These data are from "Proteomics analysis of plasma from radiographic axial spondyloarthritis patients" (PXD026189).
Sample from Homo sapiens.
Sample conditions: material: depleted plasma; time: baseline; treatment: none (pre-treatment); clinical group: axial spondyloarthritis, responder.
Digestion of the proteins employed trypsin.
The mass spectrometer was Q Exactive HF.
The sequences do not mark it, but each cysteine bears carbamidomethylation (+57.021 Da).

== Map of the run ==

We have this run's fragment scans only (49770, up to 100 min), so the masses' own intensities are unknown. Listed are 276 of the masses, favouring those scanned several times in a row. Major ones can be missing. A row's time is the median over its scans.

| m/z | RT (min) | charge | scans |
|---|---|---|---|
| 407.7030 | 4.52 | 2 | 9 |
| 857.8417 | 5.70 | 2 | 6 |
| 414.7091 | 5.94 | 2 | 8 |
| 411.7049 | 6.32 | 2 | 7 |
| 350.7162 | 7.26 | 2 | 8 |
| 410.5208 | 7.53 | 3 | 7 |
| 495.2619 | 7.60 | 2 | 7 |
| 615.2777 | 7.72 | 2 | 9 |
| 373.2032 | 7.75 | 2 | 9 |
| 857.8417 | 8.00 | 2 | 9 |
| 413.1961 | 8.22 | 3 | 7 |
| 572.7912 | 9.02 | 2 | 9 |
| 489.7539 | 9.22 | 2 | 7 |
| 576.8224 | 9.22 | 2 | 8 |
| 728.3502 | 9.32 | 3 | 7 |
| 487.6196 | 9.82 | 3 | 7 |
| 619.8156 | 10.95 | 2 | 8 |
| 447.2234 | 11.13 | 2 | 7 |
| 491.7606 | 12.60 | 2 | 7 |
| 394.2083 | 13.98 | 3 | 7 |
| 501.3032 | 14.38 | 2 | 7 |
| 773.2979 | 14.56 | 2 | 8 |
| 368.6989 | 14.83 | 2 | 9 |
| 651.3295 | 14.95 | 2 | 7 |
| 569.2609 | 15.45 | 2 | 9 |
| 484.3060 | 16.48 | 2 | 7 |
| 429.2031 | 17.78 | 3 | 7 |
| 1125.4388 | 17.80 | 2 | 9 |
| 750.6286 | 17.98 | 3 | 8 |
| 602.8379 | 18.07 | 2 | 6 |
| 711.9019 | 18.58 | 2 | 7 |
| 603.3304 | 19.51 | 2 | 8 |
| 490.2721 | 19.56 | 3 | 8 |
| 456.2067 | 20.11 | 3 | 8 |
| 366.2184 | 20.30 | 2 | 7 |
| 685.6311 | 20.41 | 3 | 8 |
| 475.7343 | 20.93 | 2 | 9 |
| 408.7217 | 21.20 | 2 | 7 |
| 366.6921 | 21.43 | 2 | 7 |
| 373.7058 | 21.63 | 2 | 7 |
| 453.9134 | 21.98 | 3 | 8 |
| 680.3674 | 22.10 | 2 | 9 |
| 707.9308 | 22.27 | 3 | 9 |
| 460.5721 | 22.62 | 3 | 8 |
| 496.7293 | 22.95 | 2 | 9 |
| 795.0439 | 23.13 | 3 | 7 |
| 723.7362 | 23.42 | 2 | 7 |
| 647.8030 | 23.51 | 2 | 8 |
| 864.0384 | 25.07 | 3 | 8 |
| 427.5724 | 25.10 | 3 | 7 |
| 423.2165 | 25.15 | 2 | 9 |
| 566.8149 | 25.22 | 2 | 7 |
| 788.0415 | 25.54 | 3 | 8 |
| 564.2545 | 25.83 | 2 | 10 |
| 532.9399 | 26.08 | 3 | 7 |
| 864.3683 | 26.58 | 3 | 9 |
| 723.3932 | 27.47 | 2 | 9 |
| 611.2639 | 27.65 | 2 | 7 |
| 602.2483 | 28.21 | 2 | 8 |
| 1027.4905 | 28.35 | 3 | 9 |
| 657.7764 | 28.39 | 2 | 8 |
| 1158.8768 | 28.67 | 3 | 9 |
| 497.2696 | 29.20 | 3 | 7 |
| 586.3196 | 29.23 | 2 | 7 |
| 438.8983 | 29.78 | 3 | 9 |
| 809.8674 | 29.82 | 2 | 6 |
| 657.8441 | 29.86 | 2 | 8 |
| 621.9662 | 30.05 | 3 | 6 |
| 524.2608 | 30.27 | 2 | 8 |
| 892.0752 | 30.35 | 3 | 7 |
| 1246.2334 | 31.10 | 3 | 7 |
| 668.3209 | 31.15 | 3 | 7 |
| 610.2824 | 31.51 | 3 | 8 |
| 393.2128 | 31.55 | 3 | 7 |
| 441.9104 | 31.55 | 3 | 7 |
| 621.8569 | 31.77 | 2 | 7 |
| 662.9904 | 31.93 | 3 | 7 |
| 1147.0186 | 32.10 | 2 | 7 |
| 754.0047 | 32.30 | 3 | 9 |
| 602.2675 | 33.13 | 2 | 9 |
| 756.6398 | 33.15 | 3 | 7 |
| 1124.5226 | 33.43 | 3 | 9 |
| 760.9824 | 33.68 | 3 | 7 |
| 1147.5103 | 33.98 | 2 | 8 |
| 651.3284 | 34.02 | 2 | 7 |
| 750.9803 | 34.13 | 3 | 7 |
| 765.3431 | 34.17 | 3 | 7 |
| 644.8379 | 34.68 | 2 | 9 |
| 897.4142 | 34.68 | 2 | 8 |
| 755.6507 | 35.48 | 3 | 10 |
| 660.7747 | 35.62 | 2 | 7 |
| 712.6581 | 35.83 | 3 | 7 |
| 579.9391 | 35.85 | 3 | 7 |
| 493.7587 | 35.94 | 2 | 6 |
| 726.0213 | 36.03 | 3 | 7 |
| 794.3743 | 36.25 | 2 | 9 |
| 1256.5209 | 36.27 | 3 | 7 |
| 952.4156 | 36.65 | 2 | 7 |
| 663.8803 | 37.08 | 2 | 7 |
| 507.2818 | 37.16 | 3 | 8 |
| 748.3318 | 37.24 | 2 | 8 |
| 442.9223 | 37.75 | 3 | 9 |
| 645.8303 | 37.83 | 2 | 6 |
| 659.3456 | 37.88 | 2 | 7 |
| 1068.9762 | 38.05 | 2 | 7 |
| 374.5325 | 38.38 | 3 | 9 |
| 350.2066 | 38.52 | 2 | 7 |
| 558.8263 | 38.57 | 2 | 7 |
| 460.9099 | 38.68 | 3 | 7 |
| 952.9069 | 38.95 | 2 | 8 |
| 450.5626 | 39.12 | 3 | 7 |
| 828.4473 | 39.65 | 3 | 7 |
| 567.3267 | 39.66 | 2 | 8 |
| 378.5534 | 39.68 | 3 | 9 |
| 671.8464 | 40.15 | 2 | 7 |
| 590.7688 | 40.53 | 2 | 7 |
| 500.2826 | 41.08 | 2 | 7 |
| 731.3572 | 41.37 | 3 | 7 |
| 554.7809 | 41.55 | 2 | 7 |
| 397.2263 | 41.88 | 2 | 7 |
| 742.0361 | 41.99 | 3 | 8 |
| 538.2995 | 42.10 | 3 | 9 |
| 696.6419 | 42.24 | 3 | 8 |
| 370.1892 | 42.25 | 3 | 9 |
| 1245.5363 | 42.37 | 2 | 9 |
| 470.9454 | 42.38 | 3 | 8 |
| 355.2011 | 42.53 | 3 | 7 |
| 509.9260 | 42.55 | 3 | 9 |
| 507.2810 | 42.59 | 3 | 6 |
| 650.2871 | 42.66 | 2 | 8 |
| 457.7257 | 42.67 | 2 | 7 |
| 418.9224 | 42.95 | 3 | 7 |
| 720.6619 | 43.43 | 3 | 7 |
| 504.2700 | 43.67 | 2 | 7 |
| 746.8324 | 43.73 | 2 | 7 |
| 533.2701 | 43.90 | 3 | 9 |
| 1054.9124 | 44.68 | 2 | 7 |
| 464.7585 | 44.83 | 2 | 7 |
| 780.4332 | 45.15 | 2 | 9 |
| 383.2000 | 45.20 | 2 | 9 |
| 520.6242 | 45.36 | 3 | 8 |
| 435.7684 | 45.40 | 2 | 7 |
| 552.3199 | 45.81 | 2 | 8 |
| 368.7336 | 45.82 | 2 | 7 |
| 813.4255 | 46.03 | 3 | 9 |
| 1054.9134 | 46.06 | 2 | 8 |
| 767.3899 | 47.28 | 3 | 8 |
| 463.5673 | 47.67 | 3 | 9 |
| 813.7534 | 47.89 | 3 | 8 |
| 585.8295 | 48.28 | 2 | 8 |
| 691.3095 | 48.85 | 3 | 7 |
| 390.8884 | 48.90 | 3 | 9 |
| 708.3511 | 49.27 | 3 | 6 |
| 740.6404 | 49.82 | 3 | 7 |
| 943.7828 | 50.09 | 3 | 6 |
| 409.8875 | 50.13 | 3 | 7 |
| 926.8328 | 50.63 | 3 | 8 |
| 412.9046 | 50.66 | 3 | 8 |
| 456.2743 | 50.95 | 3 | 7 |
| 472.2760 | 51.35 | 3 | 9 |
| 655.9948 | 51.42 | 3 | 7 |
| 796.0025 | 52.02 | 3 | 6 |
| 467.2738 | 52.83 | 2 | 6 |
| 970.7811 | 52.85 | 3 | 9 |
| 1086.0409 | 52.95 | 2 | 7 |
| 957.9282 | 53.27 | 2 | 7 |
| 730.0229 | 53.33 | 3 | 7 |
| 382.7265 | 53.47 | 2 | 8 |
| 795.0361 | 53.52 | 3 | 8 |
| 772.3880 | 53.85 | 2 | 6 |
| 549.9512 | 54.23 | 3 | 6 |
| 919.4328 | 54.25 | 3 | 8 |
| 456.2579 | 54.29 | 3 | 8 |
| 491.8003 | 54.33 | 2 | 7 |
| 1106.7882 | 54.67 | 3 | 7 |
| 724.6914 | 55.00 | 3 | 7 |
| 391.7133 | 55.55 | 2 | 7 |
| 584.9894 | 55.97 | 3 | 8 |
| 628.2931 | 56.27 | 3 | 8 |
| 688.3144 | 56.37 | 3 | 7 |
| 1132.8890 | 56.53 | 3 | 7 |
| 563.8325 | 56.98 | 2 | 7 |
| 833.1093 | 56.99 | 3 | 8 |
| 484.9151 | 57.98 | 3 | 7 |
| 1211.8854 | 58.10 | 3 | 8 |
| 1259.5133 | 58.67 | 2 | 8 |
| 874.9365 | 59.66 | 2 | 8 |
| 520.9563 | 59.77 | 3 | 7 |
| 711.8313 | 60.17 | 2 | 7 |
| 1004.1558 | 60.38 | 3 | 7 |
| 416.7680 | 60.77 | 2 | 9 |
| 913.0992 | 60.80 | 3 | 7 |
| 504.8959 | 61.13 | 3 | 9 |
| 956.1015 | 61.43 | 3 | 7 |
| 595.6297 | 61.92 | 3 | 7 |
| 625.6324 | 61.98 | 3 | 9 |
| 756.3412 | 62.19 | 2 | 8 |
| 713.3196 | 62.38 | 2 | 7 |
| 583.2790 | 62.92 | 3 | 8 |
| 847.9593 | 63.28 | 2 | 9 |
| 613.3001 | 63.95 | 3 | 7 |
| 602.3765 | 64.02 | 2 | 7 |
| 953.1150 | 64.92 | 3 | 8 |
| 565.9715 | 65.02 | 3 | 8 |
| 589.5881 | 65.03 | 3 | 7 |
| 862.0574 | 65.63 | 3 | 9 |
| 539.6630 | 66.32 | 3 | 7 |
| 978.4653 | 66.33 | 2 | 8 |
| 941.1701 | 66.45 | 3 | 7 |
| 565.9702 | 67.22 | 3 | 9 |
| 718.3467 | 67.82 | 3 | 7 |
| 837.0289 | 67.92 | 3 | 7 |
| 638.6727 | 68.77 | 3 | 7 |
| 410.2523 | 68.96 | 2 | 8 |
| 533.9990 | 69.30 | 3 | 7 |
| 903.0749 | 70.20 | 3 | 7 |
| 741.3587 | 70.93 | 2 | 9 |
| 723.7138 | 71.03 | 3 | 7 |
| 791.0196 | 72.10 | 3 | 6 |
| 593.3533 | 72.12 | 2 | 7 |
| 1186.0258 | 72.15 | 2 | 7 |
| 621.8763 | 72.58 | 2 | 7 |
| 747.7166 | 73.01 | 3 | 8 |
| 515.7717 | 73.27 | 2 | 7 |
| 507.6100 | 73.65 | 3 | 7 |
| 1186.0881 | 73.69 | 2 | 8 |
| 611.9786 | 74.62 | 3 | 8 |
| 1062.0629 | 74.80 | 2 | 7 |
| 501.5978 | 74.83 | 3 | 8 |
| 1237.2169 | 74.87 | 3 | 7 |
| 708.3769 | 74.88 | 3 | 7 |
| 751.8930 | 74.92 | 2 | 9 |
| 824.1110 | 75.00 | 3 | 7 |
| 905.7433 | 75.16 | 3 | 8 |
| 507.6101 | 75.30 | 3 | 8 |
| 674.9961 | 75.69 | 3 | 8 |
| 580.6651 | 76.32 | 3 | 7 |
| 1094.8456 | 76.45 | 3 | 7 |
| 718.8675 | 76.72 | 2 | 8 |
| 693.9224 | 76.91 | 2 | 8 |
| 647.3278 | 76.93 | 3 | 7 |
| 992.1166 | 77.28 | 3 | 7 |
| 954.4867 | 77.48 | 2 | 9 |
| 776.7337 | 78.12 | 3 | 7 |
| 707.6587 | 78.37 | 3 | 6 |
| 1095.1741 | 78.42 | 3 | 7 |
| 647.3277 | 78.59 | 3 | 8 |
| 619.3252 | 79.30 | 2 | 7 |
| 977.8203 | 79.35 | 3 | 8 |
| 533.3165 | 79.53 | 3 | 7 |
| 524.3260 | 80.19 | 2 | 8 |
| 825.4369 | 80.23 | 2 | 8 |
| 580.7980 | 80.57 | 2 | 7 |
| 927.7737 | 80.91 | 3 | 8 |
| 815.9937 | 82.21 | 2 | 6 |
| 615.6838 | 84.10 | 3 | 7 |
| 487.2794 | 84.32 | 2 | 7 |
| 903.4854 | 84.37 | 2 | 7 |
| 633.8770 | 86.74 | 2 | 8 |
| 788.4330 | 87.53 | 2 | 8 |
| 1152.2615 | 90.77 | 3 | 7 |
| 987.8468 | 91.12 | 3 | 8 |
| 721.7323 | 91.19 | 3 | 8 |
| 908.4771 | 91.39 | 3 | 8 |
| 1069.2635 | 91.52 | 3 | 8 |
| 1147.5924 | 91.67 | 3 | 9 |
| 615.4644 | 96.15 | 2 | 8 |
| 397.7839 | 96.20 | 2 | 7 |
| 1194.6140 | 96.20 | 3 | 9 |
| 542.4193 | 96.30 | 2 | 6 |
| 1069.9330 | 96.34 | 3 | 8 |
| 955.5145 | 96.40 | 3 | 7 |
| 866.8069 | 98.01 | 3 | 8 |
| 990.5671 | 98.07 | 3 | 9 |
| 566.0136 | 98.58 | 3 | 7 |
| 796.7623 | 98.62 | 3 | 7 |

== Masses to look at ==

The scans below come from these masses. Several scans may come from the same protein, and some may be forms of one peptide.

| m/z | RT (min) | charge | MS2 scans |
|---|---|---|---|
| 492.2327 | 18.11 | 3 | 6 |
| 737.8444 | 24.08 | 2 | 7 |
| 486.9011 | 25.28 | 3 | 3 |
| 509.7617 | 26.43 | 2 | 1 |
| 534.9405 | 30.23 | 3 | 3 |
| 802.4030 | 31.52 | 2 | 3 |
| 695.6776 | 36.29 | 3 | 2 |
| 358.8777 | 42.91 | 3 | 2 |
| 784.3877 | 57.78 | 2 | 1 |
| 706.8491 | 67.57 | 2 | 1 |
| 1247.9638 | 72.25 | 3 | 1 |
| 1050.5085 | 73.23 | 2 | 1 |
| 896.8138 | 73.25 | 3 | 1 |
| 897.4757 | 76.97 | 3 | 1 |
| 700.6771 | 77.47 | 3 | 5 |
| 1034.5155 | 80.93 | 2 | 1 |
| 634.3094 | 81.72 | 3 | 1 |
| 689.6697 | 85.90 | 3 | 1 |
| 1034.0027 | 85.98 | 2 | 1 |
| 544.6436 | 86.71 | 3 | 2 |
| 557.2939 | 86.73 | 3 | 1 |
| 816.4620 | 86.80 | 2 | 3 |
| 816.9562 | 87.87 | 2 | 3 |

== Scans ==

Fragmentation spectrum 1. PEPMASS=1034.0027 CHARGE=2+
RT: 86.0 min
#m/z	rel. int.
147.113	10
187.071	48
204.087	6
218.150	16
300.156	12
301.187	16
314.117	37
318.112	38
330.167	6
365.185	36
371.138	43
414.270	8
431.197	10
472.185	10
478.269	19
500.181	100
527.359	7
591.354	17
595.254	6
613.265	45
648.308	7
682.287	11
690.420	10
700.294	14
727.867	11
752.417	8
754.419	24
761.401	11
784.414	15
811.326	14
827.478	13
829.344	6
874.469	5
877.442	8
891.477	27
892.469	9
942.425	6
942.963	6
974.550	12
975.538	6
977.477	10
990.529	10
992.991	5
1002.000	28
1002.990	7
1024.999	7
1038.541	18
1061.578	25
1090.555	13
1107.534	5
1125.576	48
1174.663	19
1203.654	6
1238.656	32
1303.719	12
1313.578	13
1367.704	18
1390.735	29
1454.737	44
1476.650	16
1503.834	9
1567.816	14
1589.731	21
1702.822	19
Matches:
1. (-17.03)-QAMGELSELSFHYLIM(+15.99)AK, probability 99%
Source protein: Pregnancy zone protein (PZP, P20742)
Annotation: {"147.113": "y1+", "218.150": "y2+", "365.185": "y3+", "478.269": "y4+", "591.354": "y5+", "754.419": "y6+", "891.477": "y7+", "1038.541": "y8+", "1125.576": "y9+", "1238.656": "y10+", "1367.704": "y11+", "1454.737": "y12+", "727.867": "y12++", "1567.816": "y13+", "784.414": "y13++", "877.442": "y15++", "942.963": "y16++", "314.117": "b3+", "371.138": "b4+", "500.181": "b5+", "613.265": "b6+", "700.294": "b7+", "829.344": "b8+", "942.425": "b9+", "1313.578": "b12+", "1476.650": "b13+", "1589.731": "b14+", "1702.822": "b15+", "301.187": "y3-CH4SO+", "414.270": "y4-CH4SO+", "690.420": "y6-CH4SO+", "827.478": "y7-CH4SO+", "974.550": "y8-CH4SO+", "1061.578": "y9-CH4SO+", "1174.663": "y10-CH4SO+", "1390.735": "y12-CH4SO+", "752.417": "y13-CH4SO++", "595.254": "b6-H2O+", "682.287": "b7-H2O+", "811.326": "b8-H2O+", "472.185": "a5+", "1002.000": "parent-CH4SO++", "1024.999": "parent-H2O++", "187.071": "internal GE", "300.156": "internal GEL", "318.112": "internal MGE", "330.167": "internal ELS", "431.197": "internal MGEL"}

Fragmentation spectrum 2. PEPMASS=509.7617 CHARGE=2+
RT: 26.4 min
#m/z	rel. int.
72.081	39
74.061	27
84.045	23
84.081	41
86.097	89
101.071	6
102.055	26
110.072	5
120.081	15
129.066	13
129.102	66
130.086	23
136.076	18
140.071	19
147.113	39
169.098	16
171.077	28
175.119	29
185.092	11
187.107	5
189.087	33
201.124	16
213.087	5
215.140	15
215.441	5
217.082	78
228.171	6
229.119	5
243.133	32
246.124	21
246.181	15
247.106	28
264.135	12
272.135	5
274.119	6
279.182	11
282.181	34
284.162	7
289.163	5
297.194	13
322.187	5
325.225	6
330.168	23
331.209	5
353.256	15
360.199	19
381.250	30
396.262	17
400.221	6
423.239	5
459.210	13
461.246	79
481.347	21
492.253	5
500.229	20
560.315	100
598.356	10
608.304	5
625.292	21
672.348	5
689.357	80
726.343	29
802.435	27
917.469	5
Matches:
1. TDLEVTANR, probability 99%
Source protein: Pregnancy zone protein (PZP, P20742)
Annotation: {"175.119": "y1+", "289.163": "y2+", "360.199": "y3+", "461.246": "y4+", "560.315": "y5+", "689.357": "y6+", "802.435": "y7+", "917.469": "y8+", "217.082": "b2+", "330.168": "b3+", "459.210": "b4+", "272.135": "y2-NH3+", "74.061": "a1+", "189.087": "a2+", "201.124": "internal VT", "215.140": "internal LE-CO", "229.119": "internal DL", "243.133": "internal LE", "72.081": "V immonium", "84.045": "E-H2O immonium", "86.097": "L/I immonium", "102.055": "E immonium"}

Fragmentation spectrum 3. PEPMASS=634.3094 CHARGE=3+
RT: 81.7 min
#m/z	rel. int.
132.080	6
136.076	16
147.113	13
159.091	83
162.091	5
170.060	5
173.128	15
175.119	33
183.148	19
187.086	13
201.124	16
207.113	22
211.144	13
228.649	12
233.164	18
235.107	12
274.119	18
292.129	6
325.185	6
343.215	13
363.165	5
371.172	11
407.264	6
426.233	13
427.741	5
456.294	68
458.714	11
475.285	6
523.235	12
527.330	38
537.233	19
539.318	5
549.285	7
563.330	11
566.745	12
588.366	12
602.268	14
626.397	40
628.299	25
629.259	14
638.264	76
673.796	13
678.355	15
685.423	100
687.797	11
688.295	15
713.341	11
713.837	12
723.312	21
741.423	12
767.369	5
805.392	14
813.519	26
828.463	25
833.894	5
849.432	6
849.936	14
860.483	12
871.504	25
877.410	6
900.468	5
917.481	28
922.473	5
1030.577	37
Matches:
1. GSFALSFPVESDVAPIAR + a calcium ion in place of two protons (+37.947 Da) (site open), probability 90%
Source protein: Pregnancy zone protein (PZP, P20742)
Annotation: {"175.119": "y1+", "456.294": "y4+", "228.649": "y4++", "527.330": "y5+", "626.397": "y6+", "741.423": "y7+", "828.463": "y8+", "713.341": "y13++", "805.392": "y15++", "292.129": "b3+", "363.165": "b4+", "274.119": "b3-H2O+", "628.299": "parent-H2O+++", "713.837": "y13++ M+1"}

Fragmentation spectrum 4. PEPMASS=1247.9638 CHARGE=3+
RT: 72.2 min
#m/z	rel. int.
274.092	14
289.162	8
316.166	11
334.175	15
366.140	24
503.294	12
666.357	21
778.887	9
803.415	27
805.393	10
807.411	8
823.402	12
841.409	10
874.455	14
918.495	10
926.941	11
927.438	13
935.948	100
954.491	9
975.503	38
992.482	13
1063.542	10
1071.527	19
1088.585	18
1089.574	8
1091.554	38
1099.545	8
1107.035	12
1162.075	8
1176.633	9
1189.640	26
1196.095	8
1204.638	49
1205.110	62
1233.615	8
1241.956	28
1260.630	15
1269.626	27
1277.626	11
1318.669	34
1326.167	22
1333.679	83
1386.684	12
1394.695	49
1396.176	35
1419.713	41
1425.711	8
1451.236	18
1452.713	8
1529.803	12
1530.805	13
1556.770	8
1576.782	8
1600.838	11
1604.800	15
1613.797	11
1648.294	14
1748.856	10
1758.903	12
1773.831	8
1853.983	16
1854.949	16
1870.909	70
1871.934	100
Matches:
1. VFSLSGSYIHLEPVAGTLPCGHTETITAHYTLNR, probability 99%
Source protein: Pregnancy zone protein (PZP, P20742)
Annotation: {"289.162": "y2+", "503.294": "y4+", "666.357": "y5+", "803.415": "y6+", "874.455": "y7+", "975.503": "y8+", "1088.585": "y9+", "1189.640": "y10+", "1318.669": "y11+", "1419.713": "y12+", "1556.770": "y13+", "778.887": "y13++", "1613.797": "y14+", "807.411": "y14++", "1773.831": "y15+", "1870.909": "y16+", "935.948": "y16++", "992.482": "y17++", "1071.527": "y19++", "1107.035": "y20++", "1205.110": "y22++", "1269.626": "y23++", "1326.167": "y24++", "1394.695": "y25++", "1451.236": "y26++", "1604.800": "y29++", "1648.294": "y30++", "334.175": "b3+", "841.409": "b8+", "954.491": "b9+", "1091.554": "b10+", "1204.638": "b11+", "1333.679": "b12+", "1529.803": "b14+", "1600.838": "b15+", "1758.903": "b17+", "1162.075": "b22++", "926.941": "y16-H2O++", "927.438": "y16-NH3++", "1196.095": "y22-H2O++", "1260.630": "y23-H2O++", "316.166": "b3-H2O+", "823.402": "b8-H2O+", "1853.983": "b18-H2O+", "1425.711": "b27-H2O++", "1176.633": "a11+", "1241.956": "parent-H2O+++", "1530.805": "b14+ M+1"}

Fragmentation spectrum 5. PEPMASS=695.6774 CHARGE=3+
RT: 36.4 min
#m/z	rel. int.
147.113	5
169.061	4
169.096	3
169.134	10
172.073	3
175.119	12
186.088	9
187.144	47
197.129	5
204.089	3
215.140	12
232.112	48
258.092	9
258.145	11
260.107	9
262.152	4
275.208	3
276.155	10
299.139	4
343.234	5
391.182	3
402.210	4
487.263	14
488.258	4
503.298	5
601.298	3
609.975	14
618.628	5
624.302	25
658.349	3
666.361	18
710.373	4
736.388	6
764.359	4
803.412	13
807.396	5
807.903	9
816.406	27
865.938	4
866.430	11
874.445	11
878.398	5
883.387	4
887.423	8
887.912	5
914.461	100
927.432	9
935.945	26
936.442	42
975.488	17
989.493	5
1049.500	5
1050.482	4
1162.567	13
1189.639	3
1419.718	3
Relative to scan 4, the neutral mass is about 1656.86 Da lighter. Shared peaks include scan 4's y5+, y6+, y7+, y8+, y10+, y12+, y14++ and y16++.
Matches:
1. TLPCGHTETITAHYTLNR, probability 99%
Source protein: Pregnancy zone protein (PZP, P20742)
Annotation: {"175.119": "y1+", "503.298": "y4+", "666.361": "y5+", "803.412": "y6+", "402.210": "y6++", "874.445": "y7+", "975.488": "y8+", "488.258": "y8++", "1189.639": "y10+", "1419.718": "y12+", "710.373": "y12++", "807.396": "y14++", "887.423": "y15++", "935.945": "y16++", "624.302": "y16+++", "215.140": "b2+", "927.432": "y16-NH3++", "197.129": "b2-H2O+", "878.398": "b8-H2O+", "187.144": "a2+", "807.903": "y14++ M+1", "936.442": "y16++ M+1"}

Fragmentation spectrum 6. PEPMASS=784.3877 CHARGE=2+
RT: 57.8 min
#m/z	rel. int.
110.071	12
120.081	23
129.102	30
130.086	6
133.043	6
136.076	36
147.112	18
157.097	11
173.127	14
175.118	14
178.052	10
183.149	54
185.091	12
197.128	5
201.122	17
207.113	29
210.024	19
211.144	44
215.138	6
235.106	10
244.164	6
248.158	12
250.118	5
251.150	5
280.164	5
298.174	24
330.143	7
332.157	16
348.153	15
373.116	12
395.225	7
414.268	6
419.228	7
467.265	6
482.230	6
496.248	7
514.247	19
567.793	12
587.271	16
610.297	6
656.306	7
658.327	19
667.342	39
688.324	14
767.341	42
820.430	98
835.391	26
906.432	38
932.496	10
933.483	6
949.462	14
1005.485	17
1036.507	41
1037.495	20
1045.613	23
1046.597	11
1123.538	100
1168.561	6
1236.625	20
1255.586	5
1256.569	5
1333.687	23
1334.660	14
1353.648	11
Matches:
1. SFPLSSEPIQGSYR, probability 99%
Source protein: Pregnancy zone protein (PZP, P20742)
Annotation: {"175.118": "y1+", "482.230": "y4+", "610.297": "y5+", "820.430": "y7+", "949.462": "y8+", "1036.507": "y9+", "1123.538": "y10+", "1236.625": "y11+", "1333.687": "y12+", "667.342": "y12++", "235.106": "b2+", "332.157": "b3+", "658.327": "y12-H2O++", "207.113": "a2+", "173.127": "internal LS-CO", "183.149": "internal PL-CO", "201.122": "internal LS", "211.144": "internal PL", "280.164": "internal PLS-H2O", "298.174": "internal PLS", "514.247": "internal PLSSE", "120.081": "F immonium", "136.076": "Y immonium"}

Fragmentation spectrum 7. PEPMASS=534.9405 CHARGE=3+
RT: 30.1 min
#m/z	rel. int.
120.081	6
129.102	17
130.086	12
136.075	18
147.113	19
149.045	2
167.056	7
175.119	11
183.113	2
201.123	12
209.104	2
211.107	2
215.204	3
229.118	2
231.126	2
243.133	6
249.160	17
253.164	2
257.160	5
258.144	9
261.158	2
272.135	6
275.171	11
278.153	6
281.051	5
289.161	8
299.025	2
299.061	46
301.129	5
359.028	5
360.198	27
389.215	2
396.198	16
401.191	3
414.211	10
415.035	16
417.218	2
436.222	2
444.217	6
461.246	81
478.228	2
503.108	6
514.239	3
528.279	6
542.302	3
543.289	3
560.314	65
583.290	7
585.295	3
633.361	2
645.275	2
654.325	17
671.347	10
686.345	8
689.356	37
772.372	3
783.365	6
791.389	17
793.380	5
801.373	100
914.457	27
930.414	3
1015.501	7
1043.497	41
Against scan 2, this peptide measures about 584.29 Da heavier. Shared peaks include that scan's y1+, y2+, y3+, y4+, y5+ and y6+. Moved by the same mass: scan 2's b2+ to 801.373 (b7+ here), b3+ to 914.457 (b8+ here), b4+ to 1043.497 (b9+ here).
Matches:
1. IREEGTDLEVTANR, probability 99%
Source protein: Pregnancy zone protein (PZP, P20742)
Annotation: {"175.119": "y1+", "289.161": "y2+", "360.198": "y3+", "461.246": "y4+", "231.126": "y4++", "560.314": "y5+", "689.356": "y6+", "528.279": "b4+", "585.295": "b5+", "686.345": "b6+", "801.373": "b7+", "401.191": "b7++", "914.457": "b8+", "1043.497": "b9+", "272.135": "y2-NH3+", "444.217": "y4-NH3+", "542.302": "y5-H2O+", "543.289": "y5-NH3+", "671.347": "y6-H2O+", "253.164": "b2-NH3+", "783.365": "b7-H2O+", "1015.501": "a9+", "183.113": "internal VT-H2O", "201.123": "internal VT", "229.118": "internal DL", "243.133": "internal LE"}

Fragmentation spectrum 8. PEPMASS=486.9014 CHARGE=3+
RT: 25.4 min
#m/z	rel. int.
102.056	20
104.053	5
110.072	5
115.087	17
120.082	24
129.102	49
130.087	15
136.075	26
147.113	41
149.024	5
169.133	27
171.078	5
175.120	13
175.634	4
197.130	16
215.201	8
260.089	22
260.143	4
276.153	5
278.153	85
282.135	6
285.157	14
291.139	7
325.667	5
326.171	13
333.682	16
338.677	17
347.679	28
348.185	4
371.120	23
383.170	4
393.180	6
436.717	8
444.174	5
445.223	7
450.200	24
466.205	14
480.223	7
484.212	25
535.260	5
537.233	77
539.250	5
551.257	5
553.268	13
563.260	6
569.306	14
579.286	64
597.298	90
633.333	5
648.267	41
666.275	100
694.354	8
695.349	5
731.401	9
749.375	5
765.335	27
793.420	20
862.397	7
Matches:
1. SGTHTLPVESGDMK, probability 99%
Source protein: Pregnancy zone protein (PZP, P20742)
Annotation: {"147.113": "y1+", "278.153": "y2+", "393.180": "y3+", "450.200": "y4+", "537.233": "y5+", "666.275": "y6+", "862.397": "y8+", "383.170": "b4+", "484.212": "b5+", "597.298": "b6+", "694.354": "b7+", "347.679": "b7++", "793.420": "b8+", "129.102": "y1-H2O+", "130.087": "y1-NH3+", "260.143": "y2-H2O+", "648.267": "y6-H2O+", "466.205": "b5-H2O+", "579.286": "b6-H2O+", "338.677": "b7-H2O++", "569.306": "a6+", "169.133": "internal PV-CO", "197.130": "internal PV", "260.089": "internal SGD", "326.171": "internal PVE", "102.056": "E immonium", "104.053": "M immonium", "110.072": "H immonium"}

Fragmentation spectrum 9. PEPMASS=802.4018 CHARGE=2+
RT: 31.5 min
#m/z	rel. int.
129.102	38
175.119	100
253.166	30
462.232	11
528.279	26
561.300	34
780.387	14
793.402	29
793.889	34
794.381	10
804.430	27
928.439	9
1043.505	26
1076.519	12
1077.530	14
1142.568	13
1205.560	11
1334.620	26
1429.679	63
Compared with scan 7, the neutral mass is about 0.99 Da heavier. Recurring here: scan 7's b4+, b9+ and y1+. Shifted by that mass: scan 7's y4+ to 462.232, y5+ to 561.300.
Matches:
1. IREEGTDLEVTAN(+0.98)R, probability 90%
Source protein: Pregnancy zone protein (PZP, P20742)
Annotation: {"175.119": "y1+", "462.232": "y4+", "561.300": "y5+", "1076.519": "y10+", "1205.560": "y11+", "1334.620": "y12+", "528.279": "b4+", "1043.505": "b9+", "1142.568": "b10+", "1429.679": "b13+", "253.166": "b2-NH3+", "793.402": "parent-H2O++", "793.889": "parent-NH3++", "1077.530": "y10+ M+1"}

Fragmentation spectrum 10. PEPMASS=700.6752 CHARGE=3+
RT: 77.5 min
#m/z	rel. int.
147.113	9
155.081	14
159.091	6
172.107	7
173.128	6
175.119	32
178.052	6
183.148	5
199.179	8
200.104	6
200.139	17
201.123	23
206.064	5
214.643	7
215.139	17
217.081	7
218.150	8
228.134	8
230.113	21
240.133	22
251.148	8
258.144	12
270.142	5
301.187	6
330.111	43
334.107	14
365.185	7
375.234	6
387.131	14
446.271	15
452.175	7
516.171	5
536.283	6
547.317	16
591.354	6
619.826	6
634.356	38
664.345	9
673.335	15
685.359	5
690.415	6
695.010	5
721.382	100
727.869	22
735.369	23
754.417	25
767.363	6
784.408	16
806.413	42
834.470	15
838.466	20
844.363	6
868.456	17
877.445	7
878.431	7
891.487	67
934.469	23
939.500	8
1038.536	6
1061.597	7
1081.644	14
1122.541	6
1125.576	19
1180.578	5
Against scan 1, this peptide measures about 33.01 Da heavier. The peaks in common include scan 1's y3+, y5+, y6+, y8+, y9+, y12++, y13++ and y15++.
Matches:
1. QAM(+15.99)GELSELSFHYLIM(+15.99)AK, probability 99%
Source protein: Pregnancy zone protein (PZP, P20742)
Annotation: {"147.113": "y1+", "218.150": "y2+", "365.185": "y3+", "591.354": "y5+", "754.417": "y6+", "1038.536": "y8+", "1125.576": "y9+", "727.869": "y12++", "784.408": "y13++", "877.445": "y15++", "200.104": "b2+", "200.139": "y2-H2O+", "201.123": "y2-NH3+", "301.187": "y3-CH4SO+", "690.415": "y6-CH4SO+", "330.111": "b3-NH3+", "387.131": "b4-NH3+", "516.171": "b5-NH3+", "172.107": "a2+", "334.107": "internal M(+15.99)GE"}

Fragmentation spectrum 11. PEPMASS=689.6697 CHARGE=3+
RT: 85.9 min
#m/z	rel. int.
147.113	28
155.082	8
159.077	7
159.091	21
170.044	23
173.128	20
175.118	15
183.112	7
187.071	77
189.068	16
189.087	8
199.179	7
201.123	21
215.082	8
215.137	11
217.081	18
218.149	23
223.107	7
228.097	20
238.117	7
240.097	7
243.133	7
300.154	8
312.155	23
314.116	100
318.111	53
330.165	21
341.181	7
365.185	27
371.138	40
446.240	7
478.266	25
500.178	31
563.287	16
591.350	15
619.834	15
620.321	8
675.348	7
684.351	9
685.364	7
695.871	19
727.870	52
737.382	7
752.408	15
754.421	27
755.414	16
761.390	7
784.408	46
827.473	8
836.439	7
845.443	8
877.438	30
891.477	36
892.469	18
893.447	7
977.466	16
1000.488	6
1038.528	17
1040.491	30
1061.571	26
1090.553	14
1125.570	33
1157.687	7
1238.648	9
Same neutral mass as scan 1, at another charge and at about the same time. The peaks in common include that scan's y6+, y7+, y8+, y9+, y10+, y12++, y13++ and y15++.
Matches:
1. (-17.03)-QAMGELSELSFHYLIM(+15.99)AK, probability 99%
Source protein: Pregnancy zone protein (PZP, P20742)
Annotation: {"147.113": "y1+", "218.149": "y2+", "365.185": "y3+", "478.266": "y4+", "591.350": "y5+", "754.421": "y6+", "891.477": "y7+", "446.240": "y7++", "1038.528": "y8+", "1125.570": "y9+", "563.287": "y9++", "1238.648": "y10+", "619.834": "y10++", "684.351": "y11++", "727.870": "y12++", "784.408": "y13++", "877.438": "y15++", "314.116": "b3+", "371.138": "b4+", "500.178": "b5+", "201.123": "y2-NH3+", "737.382": "y6-NH3+", "827.473": "y7-CH4SO+", "1061.571": "y9-CH4SO+", "675.348": "y11-H2O++", "695.871": "y12-CH4SO++", "752.408": "y13-CH4SO++", "845.443": "y15-CH4SO++", "155.082": "a2+", "159.077": "internal GE-CO", "187.071": "internal GE", "189.068": "internal MG", "189.087": "internal SE-CO", "215.137": "internal EL-CO", "217.081": "internal SE", "243.133": "internal EL", "300.154": "internal GEL", "312.155": "internal ELS-H2O", "318.111": "internal MGE", "330.165": "internal ELS"}

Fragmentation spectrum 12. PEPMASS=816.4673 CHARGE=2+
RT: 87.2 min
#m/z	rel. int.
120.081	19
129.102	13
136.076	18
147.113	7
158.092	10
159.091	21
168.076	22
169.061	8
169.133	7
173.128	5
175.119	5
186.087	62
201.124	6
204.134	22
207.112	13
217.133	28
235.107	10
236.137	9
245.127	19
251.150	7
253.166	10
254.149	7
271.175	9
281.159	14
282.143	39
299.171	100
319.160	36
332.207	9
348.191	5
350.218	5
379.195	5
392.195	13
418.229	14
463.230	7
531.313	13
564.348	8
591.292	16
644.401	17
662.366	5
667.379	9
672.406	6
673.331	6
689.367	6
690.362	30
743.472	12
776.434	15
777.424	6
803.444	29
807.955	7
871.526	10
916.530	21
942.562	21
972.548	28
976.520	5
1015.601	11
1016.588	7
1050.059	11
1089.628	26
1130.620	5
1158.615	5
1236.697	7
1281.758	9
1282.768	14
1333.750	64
Matches:
1. QGIPFFAQVLLVDGK, probability 90%
Source protein: Pregnancy zone protein (PZP, P20742)
Annotation: {"147.113": "y1+", "204.134": "y2+", "319.160": "y3+", "418.229": "y4+", "531.313": "y5+", "644.401": "y6+", "743.472": "y7+", "871.526": "y8+", "942.562": "y9+", "1089.628": "y10+", "1236.697": "y11+", "1333.750": "y12+", "667.379": "y12++", "186.087": "b2+", "299.171": "b3+", "690.362": "b6+", "129.102": "y1-H2O+", "168.076": "b2-H2O+", "169.061": "b2-NH3+", "281.159": "b3-H2O+", "282.143": "b3-NH3+", "379.195": "b4-NH3+", "673.331": "b6-NH3+", "158.092": "a2+", "271.175": "a3+", "662.366": "a6+", "807.955": "parent-NH3++", "217.133": "internal PF-CO", "245.127": "internal PF", "392.195": "internal PFF", "463.230": "internal PFFA", "591.292": "internal PFFAQ", "120.081": "F immonium"}

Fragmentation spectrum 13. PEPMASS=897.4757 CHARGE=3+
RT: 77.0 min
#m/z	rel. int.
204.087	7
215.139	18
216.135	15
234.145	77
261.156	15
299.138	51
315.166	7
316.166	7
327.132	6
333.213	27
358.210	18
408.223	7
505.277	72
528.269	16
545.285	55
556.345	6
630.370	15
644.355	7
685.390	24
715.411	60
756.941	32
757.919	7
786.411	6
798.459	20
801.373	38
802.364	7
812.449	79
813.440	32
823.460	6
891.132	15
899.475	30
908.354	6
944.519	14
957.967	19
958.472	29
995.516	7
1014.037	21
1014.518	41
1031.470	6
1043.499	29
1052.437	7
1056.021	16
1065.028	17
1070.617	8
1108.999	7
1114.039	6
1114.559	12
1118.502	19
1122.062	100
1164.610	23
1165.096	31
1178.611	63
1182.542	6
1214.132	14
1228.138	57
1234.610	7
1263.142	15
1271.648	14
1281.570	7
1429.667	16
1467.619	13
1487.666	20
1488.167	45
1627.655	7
Matches:
1. IREEGTDLEVTAN(+0.98)RISEITNIVSK as its M+2 isotope, probability 90%
Source protein: Pregnancy zone protein (PZP, P20742)
Annotation: {"234.145": "y2+", "333.213": "y3+", "630.370": "y11++", "823.460": "y15++", "944.519": "y17++", "528.269": "b4+", "801.373": "b7+", "1043.499": "b9+", "1429.667": "b13+", "957.967": "b17++", "1014.518": "b18++", "1065.028": "b19++", "1122.062": "b20++", "1178.611": "b21++", "1228.138": "b22++", "1271.648": "b23++", "216.135": "y2-H2O+", "215.139": "y4-NH3++", "644.355": "y6-NH3+", "1056.021": "b19-H2O++", "1263.142": "b23-NH3++", "891.132": "parent-NH3+++", "958.472": "b17++ M+1"}

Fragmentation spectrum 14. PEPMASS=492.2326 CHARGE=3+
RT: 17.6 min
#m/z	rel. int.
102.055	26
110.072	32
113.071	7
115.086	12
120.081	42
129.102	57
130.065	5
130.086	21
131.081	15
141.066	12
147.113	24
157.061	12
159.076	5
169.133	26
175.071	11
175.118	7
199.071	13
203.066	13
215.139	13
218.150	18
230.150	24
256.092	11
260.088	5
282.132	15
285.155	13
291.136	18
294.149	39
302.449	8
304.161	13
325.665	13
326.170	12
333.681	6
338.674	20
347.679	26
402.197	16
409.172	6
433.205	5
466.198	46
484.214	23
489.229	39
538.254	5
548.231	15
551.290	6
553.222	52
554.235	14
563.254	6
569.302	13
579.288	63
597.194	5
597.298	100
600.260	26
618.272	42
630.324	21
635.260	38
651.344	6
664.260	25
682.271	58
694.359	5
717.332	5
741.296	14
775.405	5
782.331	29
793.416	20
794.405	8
Relative to scan 8, the neutral mass is about 15.99 Da heavier. The peaks in common include scan 8's b5+, b6+, b7+, b7++, b8+ and y1+. Shifted by that mass: that scan's y2+ to 294.149, y3+ to 409.172, y4+ to 466.198, y5+ to 553.222, y6+ to 682.271.
Matches:
1. SGTHTLPVESGDM(+15.99)K, probability 99%
Source protein: Pregnancy zone protein (PZP, P20742)
Annotation: {"147.113": "y1+", "294.149": "y2+", "409.172": "y3+", "466.198": "y4+", "553.222": "y5+", "682.271": "y6+", "484.214": "b5+", "597.298": "b6+", "694.359": "b7+", "347.679": "b7++", "793.416": "b8+", "129.102": "y1-H2O+", "130.086": "y1-NH3+", "230.150": "y2-CH4SO+", "402.197": "y4-CH4SO+", "489.229": "y5-CH4SO+", "618.272": "y6-CH4SO+", "664.260": "y6-H2O+", "538.254": "y10-NH3++", "579.288": "b6-H2O+", "338.674": "b7-H2O++", "775.405": "b8-H2O+", "569.302": "a6+", "131.081": "internal GT-CO", "141.066": "internal GT-H2O", "159.076": "internal GT", "215.139": "internal TL", "260.088": "internal SGD", "326.170": "internal PVE", "102.055": "E immonium", "110.072": "H immonium"}

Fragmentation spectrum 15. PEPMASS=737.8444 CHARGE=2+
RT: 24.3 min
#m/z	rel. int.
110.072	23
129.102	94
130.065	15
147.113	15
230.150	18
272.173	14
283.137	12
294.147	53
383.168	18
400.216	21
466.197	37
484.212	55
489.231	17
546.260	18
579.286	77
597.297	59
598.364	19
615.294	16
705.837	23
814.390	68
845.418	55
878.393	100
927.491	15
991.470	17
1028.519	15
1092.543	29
The same neutral mass as scan 14, at another charge, but 7 min later. Recurring here: that scan's b5+, b6+, y1+, y2+ and y4+.
Matches:
1. SGTHTLPVESGDM(+15.99)K, probability 99%
Source protein: Pregnancy zone protein (PZP, P20742)
Annotation: {"147.113": "y1+", "294.147": "y2+", "466.197": "y4+", "878.393": "y8+", "991.470": "y9+", "615.294": "y11++", "383.168": "b4+", "484.212": "b5+", "597.297": "b6+", "129.102": "y1-H2O+", "230.150": "y2-CH4SO+", "489.231": "y5-CH4SO+", "814.390": "y8-CH4SO+", "1028.519": "y10-CH4SO+", "579.286": "b6-H2O+", "110.072": "H immonium"}

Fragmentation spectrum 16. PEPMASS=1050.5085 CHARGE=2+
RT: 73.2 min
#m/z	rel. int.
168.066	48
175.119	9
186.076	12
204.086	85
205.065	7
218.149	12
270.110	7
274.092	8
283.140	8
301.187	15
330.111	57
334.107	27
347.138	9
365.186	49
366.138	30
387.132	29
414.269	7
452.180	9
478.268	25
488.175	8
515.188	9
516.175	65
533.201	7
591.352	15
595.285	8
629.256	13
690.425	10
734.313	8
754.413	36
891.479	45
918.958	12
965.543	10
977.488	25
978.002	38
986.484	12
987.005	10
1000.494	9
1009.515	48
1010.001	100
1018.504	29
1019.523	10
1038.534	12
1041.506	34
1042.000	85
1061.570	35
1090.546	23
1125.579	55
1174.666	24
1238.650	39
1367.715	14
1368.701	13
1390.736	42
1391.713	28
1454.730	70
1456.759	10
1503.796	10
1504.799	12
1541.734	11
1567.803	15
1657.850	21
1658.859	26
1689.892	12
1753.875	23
Same neutral mass as scan 10, in a different charge state, but 4 min earlier. The peaks in common include scan 10's y2+, y3+, y5+, y6+, y8+ and y9+.
Matches:
1. QAM(+15.99)GELSELSFHYLIM(+15.99)AK, probability 99%
Source protein: Pregnancy zone protein (PZP, P20742)
Annotation: {"218.149": "y2+", "365.186": "y3+", "478.268": "y4+", "591.352": "y5+", "754.413": "y6+", "891.479": "y7+", "1038.534": "y8+", "1125.579": "y9+", "1238.650": "y10+", "1367.715": "y11+", "1454.730": "y12+", "1567.803": "y13+", "1753.875": "y15+", "986.484": "y17++", "347.138": "b3+", "533.201": "b5+", "301.187": "y3-CH4SO+", "414.269": "y4-CH4SO+", "1061.570": "y9-CH4SO+", "1174.666": "y10-CH4SO+", "1390.736": "y12-CH4SO+", "977.488": "y17-H2O++", "283.140": "b3-CH4SO+", "330.111": "b3-NH3+", "387.132": "b4-NH3+", "515.188": "b5-H2O+", "516.175": "b5-NH3+", "629.256": "b6-NH3+", "1018.504": "parent-CH4SO++", "1041.506": "parent-H2O++", "1042.000": "parent-NH3++", "205.065": "internal M(+15.99)G", "334.107": "internal M(+15.99)GE"}

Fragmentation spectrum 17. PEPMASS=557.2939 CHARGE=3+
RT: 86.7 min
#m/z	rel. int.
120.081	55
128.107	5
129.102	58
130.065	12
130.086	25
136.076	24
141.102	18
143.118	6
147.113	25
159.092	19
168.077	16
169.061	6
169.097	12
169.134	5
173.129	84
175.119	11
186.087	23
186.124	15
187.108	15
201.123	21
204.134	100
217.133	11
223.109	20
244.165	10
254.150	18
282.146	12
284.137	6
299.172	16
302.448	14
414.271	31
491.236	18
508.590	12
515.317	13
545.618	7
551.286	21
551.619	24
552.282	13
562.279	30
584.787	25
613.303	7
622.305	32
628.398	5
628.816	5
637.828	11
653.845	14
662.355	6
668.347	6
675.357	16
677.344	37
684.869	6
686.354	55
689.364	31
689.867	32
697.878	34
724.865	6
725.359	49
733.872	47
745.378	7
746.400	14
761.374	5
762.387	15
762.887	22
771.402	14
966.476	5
Matches:
1. QGIPFFAQVLLVDGK + a calcium ion in place of two protons (+37.947 Da) (site open), probability 40%
Source protein: Pregnancy zone protein (PZP, P20742), if the peptide is right
Annotation: {"147.113": "y1+", "204.134": "y2+", "637.828": "y11++", "686.354": "y12++", "771.402": "y14++", "186.087": "b2+", "299.172": "b3+", "129.102": "y1-H2O+", "130.086": "y1-NH3+", "186.124": "y2-H2O+", "187.108": "y2-NH3+", "628.816": "y11-H2O++", "677.344": "y12-H2O++", "762.887": "y14-NH3++", "168.077": "b2-H2O+", "169.061": "b2-NH3+", "282.146": "b3-NH3+", "551.286": "parent-H2O+++", "551.619": "parent-NH3+++", "120.081": "F immonium"}

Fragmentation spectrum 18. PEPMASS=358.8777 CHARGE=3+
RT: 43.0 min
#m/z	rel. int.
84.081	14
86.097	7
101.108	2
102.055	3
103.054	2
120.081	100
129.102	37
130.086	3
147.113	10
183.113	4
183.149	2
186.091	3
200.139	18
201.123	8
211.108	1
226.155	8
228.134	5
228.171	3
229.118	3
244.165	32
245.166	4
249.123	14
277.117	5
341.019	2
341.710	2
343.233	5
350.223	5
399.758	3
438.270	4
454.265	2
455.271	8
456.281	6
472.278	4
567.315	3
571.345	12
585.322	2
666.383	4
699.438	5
Matches:
1. FEVKVQ(+0.98)VPK, probability 99%
Source protein: Pregnancy zone protein (PZP, P20742)
Annotation: {"147.113": "y1+", "244.165": "y2+", "343.233": "y3+", "472.278": "y4+", "571.345": "y5+", "699.438": "y6+", "350.223": "y6++", "399.758": "y7++", "277.117": "b2+", "129.102": "y1-H2O+", "130.086": "y1-NH3+", "226.155": "y2-H2O+", "454.265": "y4-H2O+", "341.710": "y6-NH3++", "455.271": "y8-H2O++", "249.123": "a2+", "201.123": "internal EV-CO", "211.108": "internal EV-H2O", "228.171": "internal VK", "229.118": "internal EV", "456.281": "internal EVKV", "84.081": "K-NH3 immonium", "101.108": "K immonium", "102.055": "E immonium", "120.081": "F immonium", "245.166": "y2+ M+1"}

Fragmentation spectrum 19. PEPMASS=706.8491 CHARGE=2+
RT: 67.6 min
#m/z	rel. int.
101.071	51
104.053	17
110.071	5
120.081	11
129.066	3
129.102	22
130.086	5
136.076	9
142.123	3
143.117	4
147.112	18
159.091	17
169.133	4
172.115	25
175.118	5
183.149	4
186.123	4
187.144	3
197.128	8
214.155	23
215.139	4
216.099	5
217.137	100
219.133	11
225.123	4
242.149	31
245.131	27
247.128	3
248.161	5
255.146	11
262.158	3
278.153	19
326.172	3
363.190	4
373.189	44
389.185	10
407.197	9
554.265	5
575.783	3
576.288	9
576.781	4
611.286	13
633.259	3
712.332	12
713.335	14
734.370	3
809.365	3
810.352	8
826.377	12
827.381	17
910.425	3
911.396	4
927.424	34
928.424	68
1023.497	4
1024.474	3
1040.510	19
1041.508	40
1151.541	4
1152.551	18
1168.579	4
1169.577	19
Matches:
1. MLQITNTGFEMK, probability 99%
Source protein: Pregnancy zone protein (PZP, P20742)
Annotation: {"147.112": "y1+", "278.153": "y2+", "407.197": "y3+", "554.265": "y4+", "611.286": "y5+", "712.332": "y6+", "826.377": "y7+", "927.424": "y8+", "1040.510": "y9+", "1168.579": "y10+", "245.131": "b2+", "373.189": "b3+", "129.102": "y1-H2O+", "130.086": "y1-NH3+", "389.185": "y3-H2O+", "1151.541": "y10-NH3+", "575.783": "y10-H2O++", "217.137": "a2+", "187.144": "internal IT-CO", "197.128": "internal IT-H2O", "214.155": "internal LQ-CO", "215.139": "internal IT", "216.099": "internal TN", "242.149": "internal LQ", "101.071": "Q immonium", "104.053": "M immonium", "120.081": "F immonium"}

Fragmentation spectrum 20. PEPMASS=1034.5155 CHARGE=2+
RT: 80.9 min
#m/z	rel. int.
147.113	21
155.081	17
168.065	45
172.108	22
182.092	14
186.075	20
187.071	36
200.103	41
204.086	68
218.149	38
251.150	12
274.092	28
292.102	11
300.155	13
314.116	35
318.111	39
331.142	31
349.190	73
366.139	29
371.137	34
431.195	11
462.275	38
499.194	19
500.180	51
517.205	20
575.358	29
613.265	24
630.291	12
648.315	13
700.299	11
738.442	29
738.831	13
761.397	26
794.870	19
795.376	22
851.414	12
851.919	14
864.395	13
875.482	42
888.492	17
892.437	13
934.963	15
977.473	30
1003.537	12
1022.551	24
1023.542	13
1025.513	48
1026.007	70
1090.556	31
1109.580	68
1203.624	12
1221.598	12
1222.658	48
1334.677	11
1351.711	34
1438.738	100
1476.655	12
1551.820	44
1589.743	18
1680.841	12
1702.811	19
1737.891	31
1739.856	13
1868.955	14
Relative to scan 10, this peptide measures about 31.99 Da lighter. Shared peaks include that scan's b2+, y1+ and y2+.
Matches:
1. QAMGELSELSFHYLIMAK, probability 99%
Source protein: Pregnancy zone protein (PZP, P20742)
Annotation: {"147.113": "y1+", "218.149": "y2+", "349.190": "y3+", "462.275": "y4+", "575.358": "y5+", "875.482": "y7+", "1022.551": "y8+", "1109.580": "y9+", "1222.658": "y10+", "1351.711": "y11+", "1438.738": "y12+", "1551.820": "y13+", "1680.841": "y14+", "1737.891": "y15+", "934.963": "y16++", "200.103": "b2+", "331.142": "b3+", "517.205": "b5+", "630.291": "b6+", "1334.677": "y11-NH3+", "182.092": "b2-H2O+", "314.116": "b3-NH3+", "371.137": "b4-NH3+", "499.194": "b5-H2O+", "500.180": "b5-NH3+", "613.265": "b6-NH3+", "700.299": "b7-NH3+", "1476.655": "b13-NH3+", "738.831": "b13-NH3++", "1589.743": "b14-NH3+", "794.870": "b14-H2O++", "795.376": "b14-NH3++", "1702.811": "b15-NH3+", "851.414": "b15-H2O++", "851.919": "b15-NH3++", "172.108": "a2+", "1025.513": "parent-H2O++", "1026.007": "parent-NH3++", "187.071": "internal GE", "300.155": "internal GEL", "318.111": "internal MGE", "431.195": "internal MGEL"}

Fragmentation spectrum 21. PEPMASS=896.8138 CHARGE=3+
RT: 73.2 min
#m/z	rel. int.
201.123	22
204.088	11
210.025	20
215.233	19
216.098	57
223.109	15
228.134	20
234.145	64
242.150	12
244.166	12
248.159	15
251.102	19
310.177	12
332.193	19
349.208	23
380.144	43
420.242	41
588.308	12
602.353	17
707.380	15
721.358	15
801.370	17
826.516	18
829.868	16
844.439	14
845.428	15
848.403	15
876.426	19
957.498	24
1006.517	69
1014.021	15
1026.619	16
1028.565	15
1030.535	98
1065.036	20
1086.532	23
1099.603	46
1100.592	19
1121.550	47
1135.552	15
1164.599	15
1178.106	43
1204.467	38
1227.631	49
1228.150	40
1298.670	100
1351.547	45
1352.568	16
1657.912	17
Matches:
1. IREEGTDLEVTANRISEITNIVSK as its M+1 isotope, probability 80%
Source protein: Pregnancy zone protein (PZP, P20742), if the peptide is right
Annotation: {"234.145": "y2+", "801.370": "b7+", "1014.021": "b18++", "1121.550": "b20++", "1178.106": "b21++", "1227.631": "b22++"}

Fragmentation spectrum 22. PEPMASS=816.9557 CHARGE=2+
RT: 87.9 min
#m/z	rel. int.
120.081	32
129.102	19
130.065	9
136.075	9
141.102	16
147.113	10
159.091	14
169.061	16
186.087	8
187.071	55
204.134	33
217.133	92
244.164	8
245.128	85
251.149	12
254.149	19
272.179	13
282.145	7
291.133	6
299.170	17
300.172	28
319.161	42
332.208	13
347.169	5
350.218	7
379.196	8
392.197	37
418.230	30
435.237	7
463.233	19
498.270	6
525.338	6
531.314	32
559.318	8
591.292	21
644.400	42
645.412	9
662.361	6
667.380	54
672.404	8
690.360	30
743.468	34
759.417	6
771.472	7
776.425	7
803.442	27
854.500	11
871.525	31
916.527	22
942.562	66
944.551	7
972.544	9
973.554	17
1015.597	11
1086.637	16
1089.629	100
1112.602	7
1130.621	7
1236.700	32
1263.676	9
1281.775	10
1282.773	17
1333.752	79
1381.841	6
Compared with scan 12, the neutral mass is about 0.98 Da heavier. The peaks in common include scan 12's y6+, y7+, y8+, y9+, y10+, y11+, y12+ and y12++.
Matches:
1. Q(+0.98)GIPFFAQVLLVDGK, probability 55%
2. QGIPFFAQVLLVDGK as its M+1 isotope, probability 40%
Source protein: Pregnancy zone protein (PZP, P20742)
Annotation for the first candidate: {"147.113": "y1+", "204.134": "y2+", "319.161": "y3+", "418.230": "y4+", "531.314": "y5+", "644.400": "y6+", "743.468": "y7+", "871.525": "y8+", "942.562": "y9+", "1089.629": "y10+", "1236.700": "y11+", "1333.752": "y12+", "667.380": "y12++", "187.071": "b2+", "129.102": "y1-H2O+", "854.500": "y8-NH3+", "169.061": "b2-H2O+", "282.145": "b3-H2O+", "379.196": "b4-H2O+", "217.133": "internal PF-CO", "245.128": "internal PF", "299.170": "internal AQV", "347.169": "internal FAQ", "392.197": "internal PFF", "463.233": "internal PFFA", "591.292": "internal PFFAQ", "690.360": "internal PFFAQV", "120.081": "F immonium"}

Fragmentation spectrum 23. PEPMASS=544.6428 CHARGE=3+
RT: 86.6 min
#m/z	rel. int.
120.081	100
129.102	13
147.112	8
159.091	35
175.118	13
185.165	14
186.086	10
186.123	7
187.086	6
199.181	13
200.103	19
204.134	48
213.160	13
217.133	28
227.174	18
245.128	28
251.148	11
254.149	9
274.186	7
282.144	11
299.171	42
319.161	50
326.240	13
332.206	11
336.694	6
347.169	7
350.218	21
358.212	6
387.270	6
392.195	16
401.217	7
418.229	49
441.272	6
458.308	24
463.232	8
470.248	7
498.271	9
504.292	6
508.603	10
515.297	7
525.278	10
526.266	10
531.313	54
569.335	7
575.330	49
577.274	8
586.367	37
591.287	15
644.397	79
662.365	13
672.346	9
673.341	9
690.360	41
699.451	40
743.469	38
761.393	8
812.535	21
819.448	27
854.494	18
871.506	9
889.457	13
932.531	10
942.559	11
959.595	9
Same neutral mass as scan 12, at another charge. The peaks in common include scan 12's y1+, y2+, y3+, y4+, y5+, y6+, y7+ and y9+.
Matches:
1. QGIPFFAQVLLVDGK, probability 99%
Source protein: Pregnancy zone protein (PZP, P20742)
Annotation: {"147.112": "y1+", "204.134": "y2+", "319.161": "y3+", "418.229": "y4+", "531.313": "y5+", "644.397": "y6+", "743.469": "y7+", "942.559": "y9+", "186.086": "b2+", "299.171": "b3+", "690.360": "b6+", "761.393": "b7+", "889.457": "b8+", "129.102": "y1-H2O+", "186.123": "y2-H2O+", "854.494": "y8-NH3+", "282.144": "b3-NH3+", "525.278": "b5-H2O+", "526.266": "b5-NH3+", "672.346": "b6-H2O+", "662.365": "a6+", "185.165": "internal VL-CO", "199.181": "internal LL-CO", "200.103": "internal AQ", "213.160": "internal VL", "217.133": "internal PF-CO", "227.174": "internal LL", "245.128": "internal PF", "347.169": "internal FAQ", "358.212": "internal IPF", "392.195": "internal PFF", "441.272": "internal LLVD", "463.232": "internal PFFA", "120.081": "F immonium"}
Probable second peptide in the scan: HLVPGAPFLLQALVR, charge 3, m/z 544.33; its peaks: y1+ 175.118, b2+ 251.148, y2+ 274.186, b3+ 350.218, y3+ 387.270, y4+ 458.308, b5+ 504.292, b6+ 575.330, y5+ 586.367, y6+ 699.451, y7+ 812.535, b8+ 819.448, b9+ 932.531

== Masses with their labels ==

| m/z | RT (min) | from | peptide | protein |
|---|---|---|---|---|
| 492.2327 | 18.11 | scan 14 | SGTHTLPVESGDM(+15.99)K | PZP |
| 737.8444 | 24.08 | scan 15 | SGTHTLPVESGDM(+15.99)K | PZP |
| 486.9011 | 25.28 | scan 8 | SGTHTLPVESGDMK | PZP |
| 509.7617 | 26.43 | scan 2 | TDLEVTANR | PZP |
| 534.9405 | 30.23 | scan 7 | IREEGTDLEVTANR | PZP |
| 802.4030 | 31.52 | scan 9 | IREEGTDLEVTAN(+0.98)R | PZP |
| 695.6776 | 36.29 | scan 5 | TLPCGHTETITAHYTLNR | PZP |
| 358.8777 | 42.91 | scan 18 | FEVKVQ(+0.98)VPK | PZP |
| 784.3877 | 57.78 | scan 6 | SFPLSSEPIQGSYR | PZP |
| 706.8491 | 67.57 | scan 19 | MLQITNTGFEMK | PZP |
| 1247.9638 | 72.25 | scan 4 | VFSLSGSYIHLEPVAGTLPCGHTETITAHYTLNR | PZP |
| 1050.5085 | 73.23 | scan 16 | QAM(+15.99)GELSELSFHYLIM(+15.99)AK | PZP |
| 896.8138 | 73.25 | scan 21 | IREEGTDLEVTANRISEITNIVSK as its M+1 isotope (uncertain) | PZP, if the peptide is right |
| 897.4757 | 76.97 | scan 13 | IREEGTDLEVTAN(+0.98)RISEITNIVSK as its M+2 isotope | PZP |
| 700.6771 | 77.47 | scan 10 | QAM(+15.99)GELSELSFHYLIM(+15.99)AK | PZP |
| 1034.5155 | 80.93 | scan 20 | QAMGELSELSFHYLIMAK | PZP |
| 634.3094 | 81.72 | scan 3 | GSFALSFPVESDVAPIAR plus a calcium ion in place of two protons (+37.947 Da), site not determined | PZP |
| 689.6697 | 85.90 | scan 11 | (-17.03)-QAMGELSELSFHYLIM(+15.99)AK | PZP |
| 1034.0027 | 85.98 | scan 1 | (-17.03)-QAMGELSELSFHYLIM(+15.99)AK | PZP |
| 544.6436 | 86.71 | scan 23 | QGIPFFAQVLLVDGK | PZP |
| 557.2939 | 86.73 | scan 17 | QGIPFFAQVLLVDGK and a calcium ion in place of two protons (+37.947 Da), position not fixed by the fragments (only a guess) | PZP, if the peptide is right |
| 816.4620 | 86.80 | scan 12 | QGIPFFAQVLLVDGK | PZP |
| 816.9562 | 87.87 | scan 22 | Q(+0.98)GIPFFAQVLLVDGK (uncertain) | PZP |

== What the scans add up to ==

- Scans 1, 2, 3, 4, 5, 6, 7, 8, 9, 10, 11, 12, 13, 14, 15, 16, 18, 19, 20, 22 and 23: 12 peptides of Pregnancy zone protein (PZP, P20742). These scans cover residues 190-203, 228-236, 304-315, 322-345, 357-371, 447-498 and 504-535 of its 1482 residues. Scans 17 and 21 may belong here too.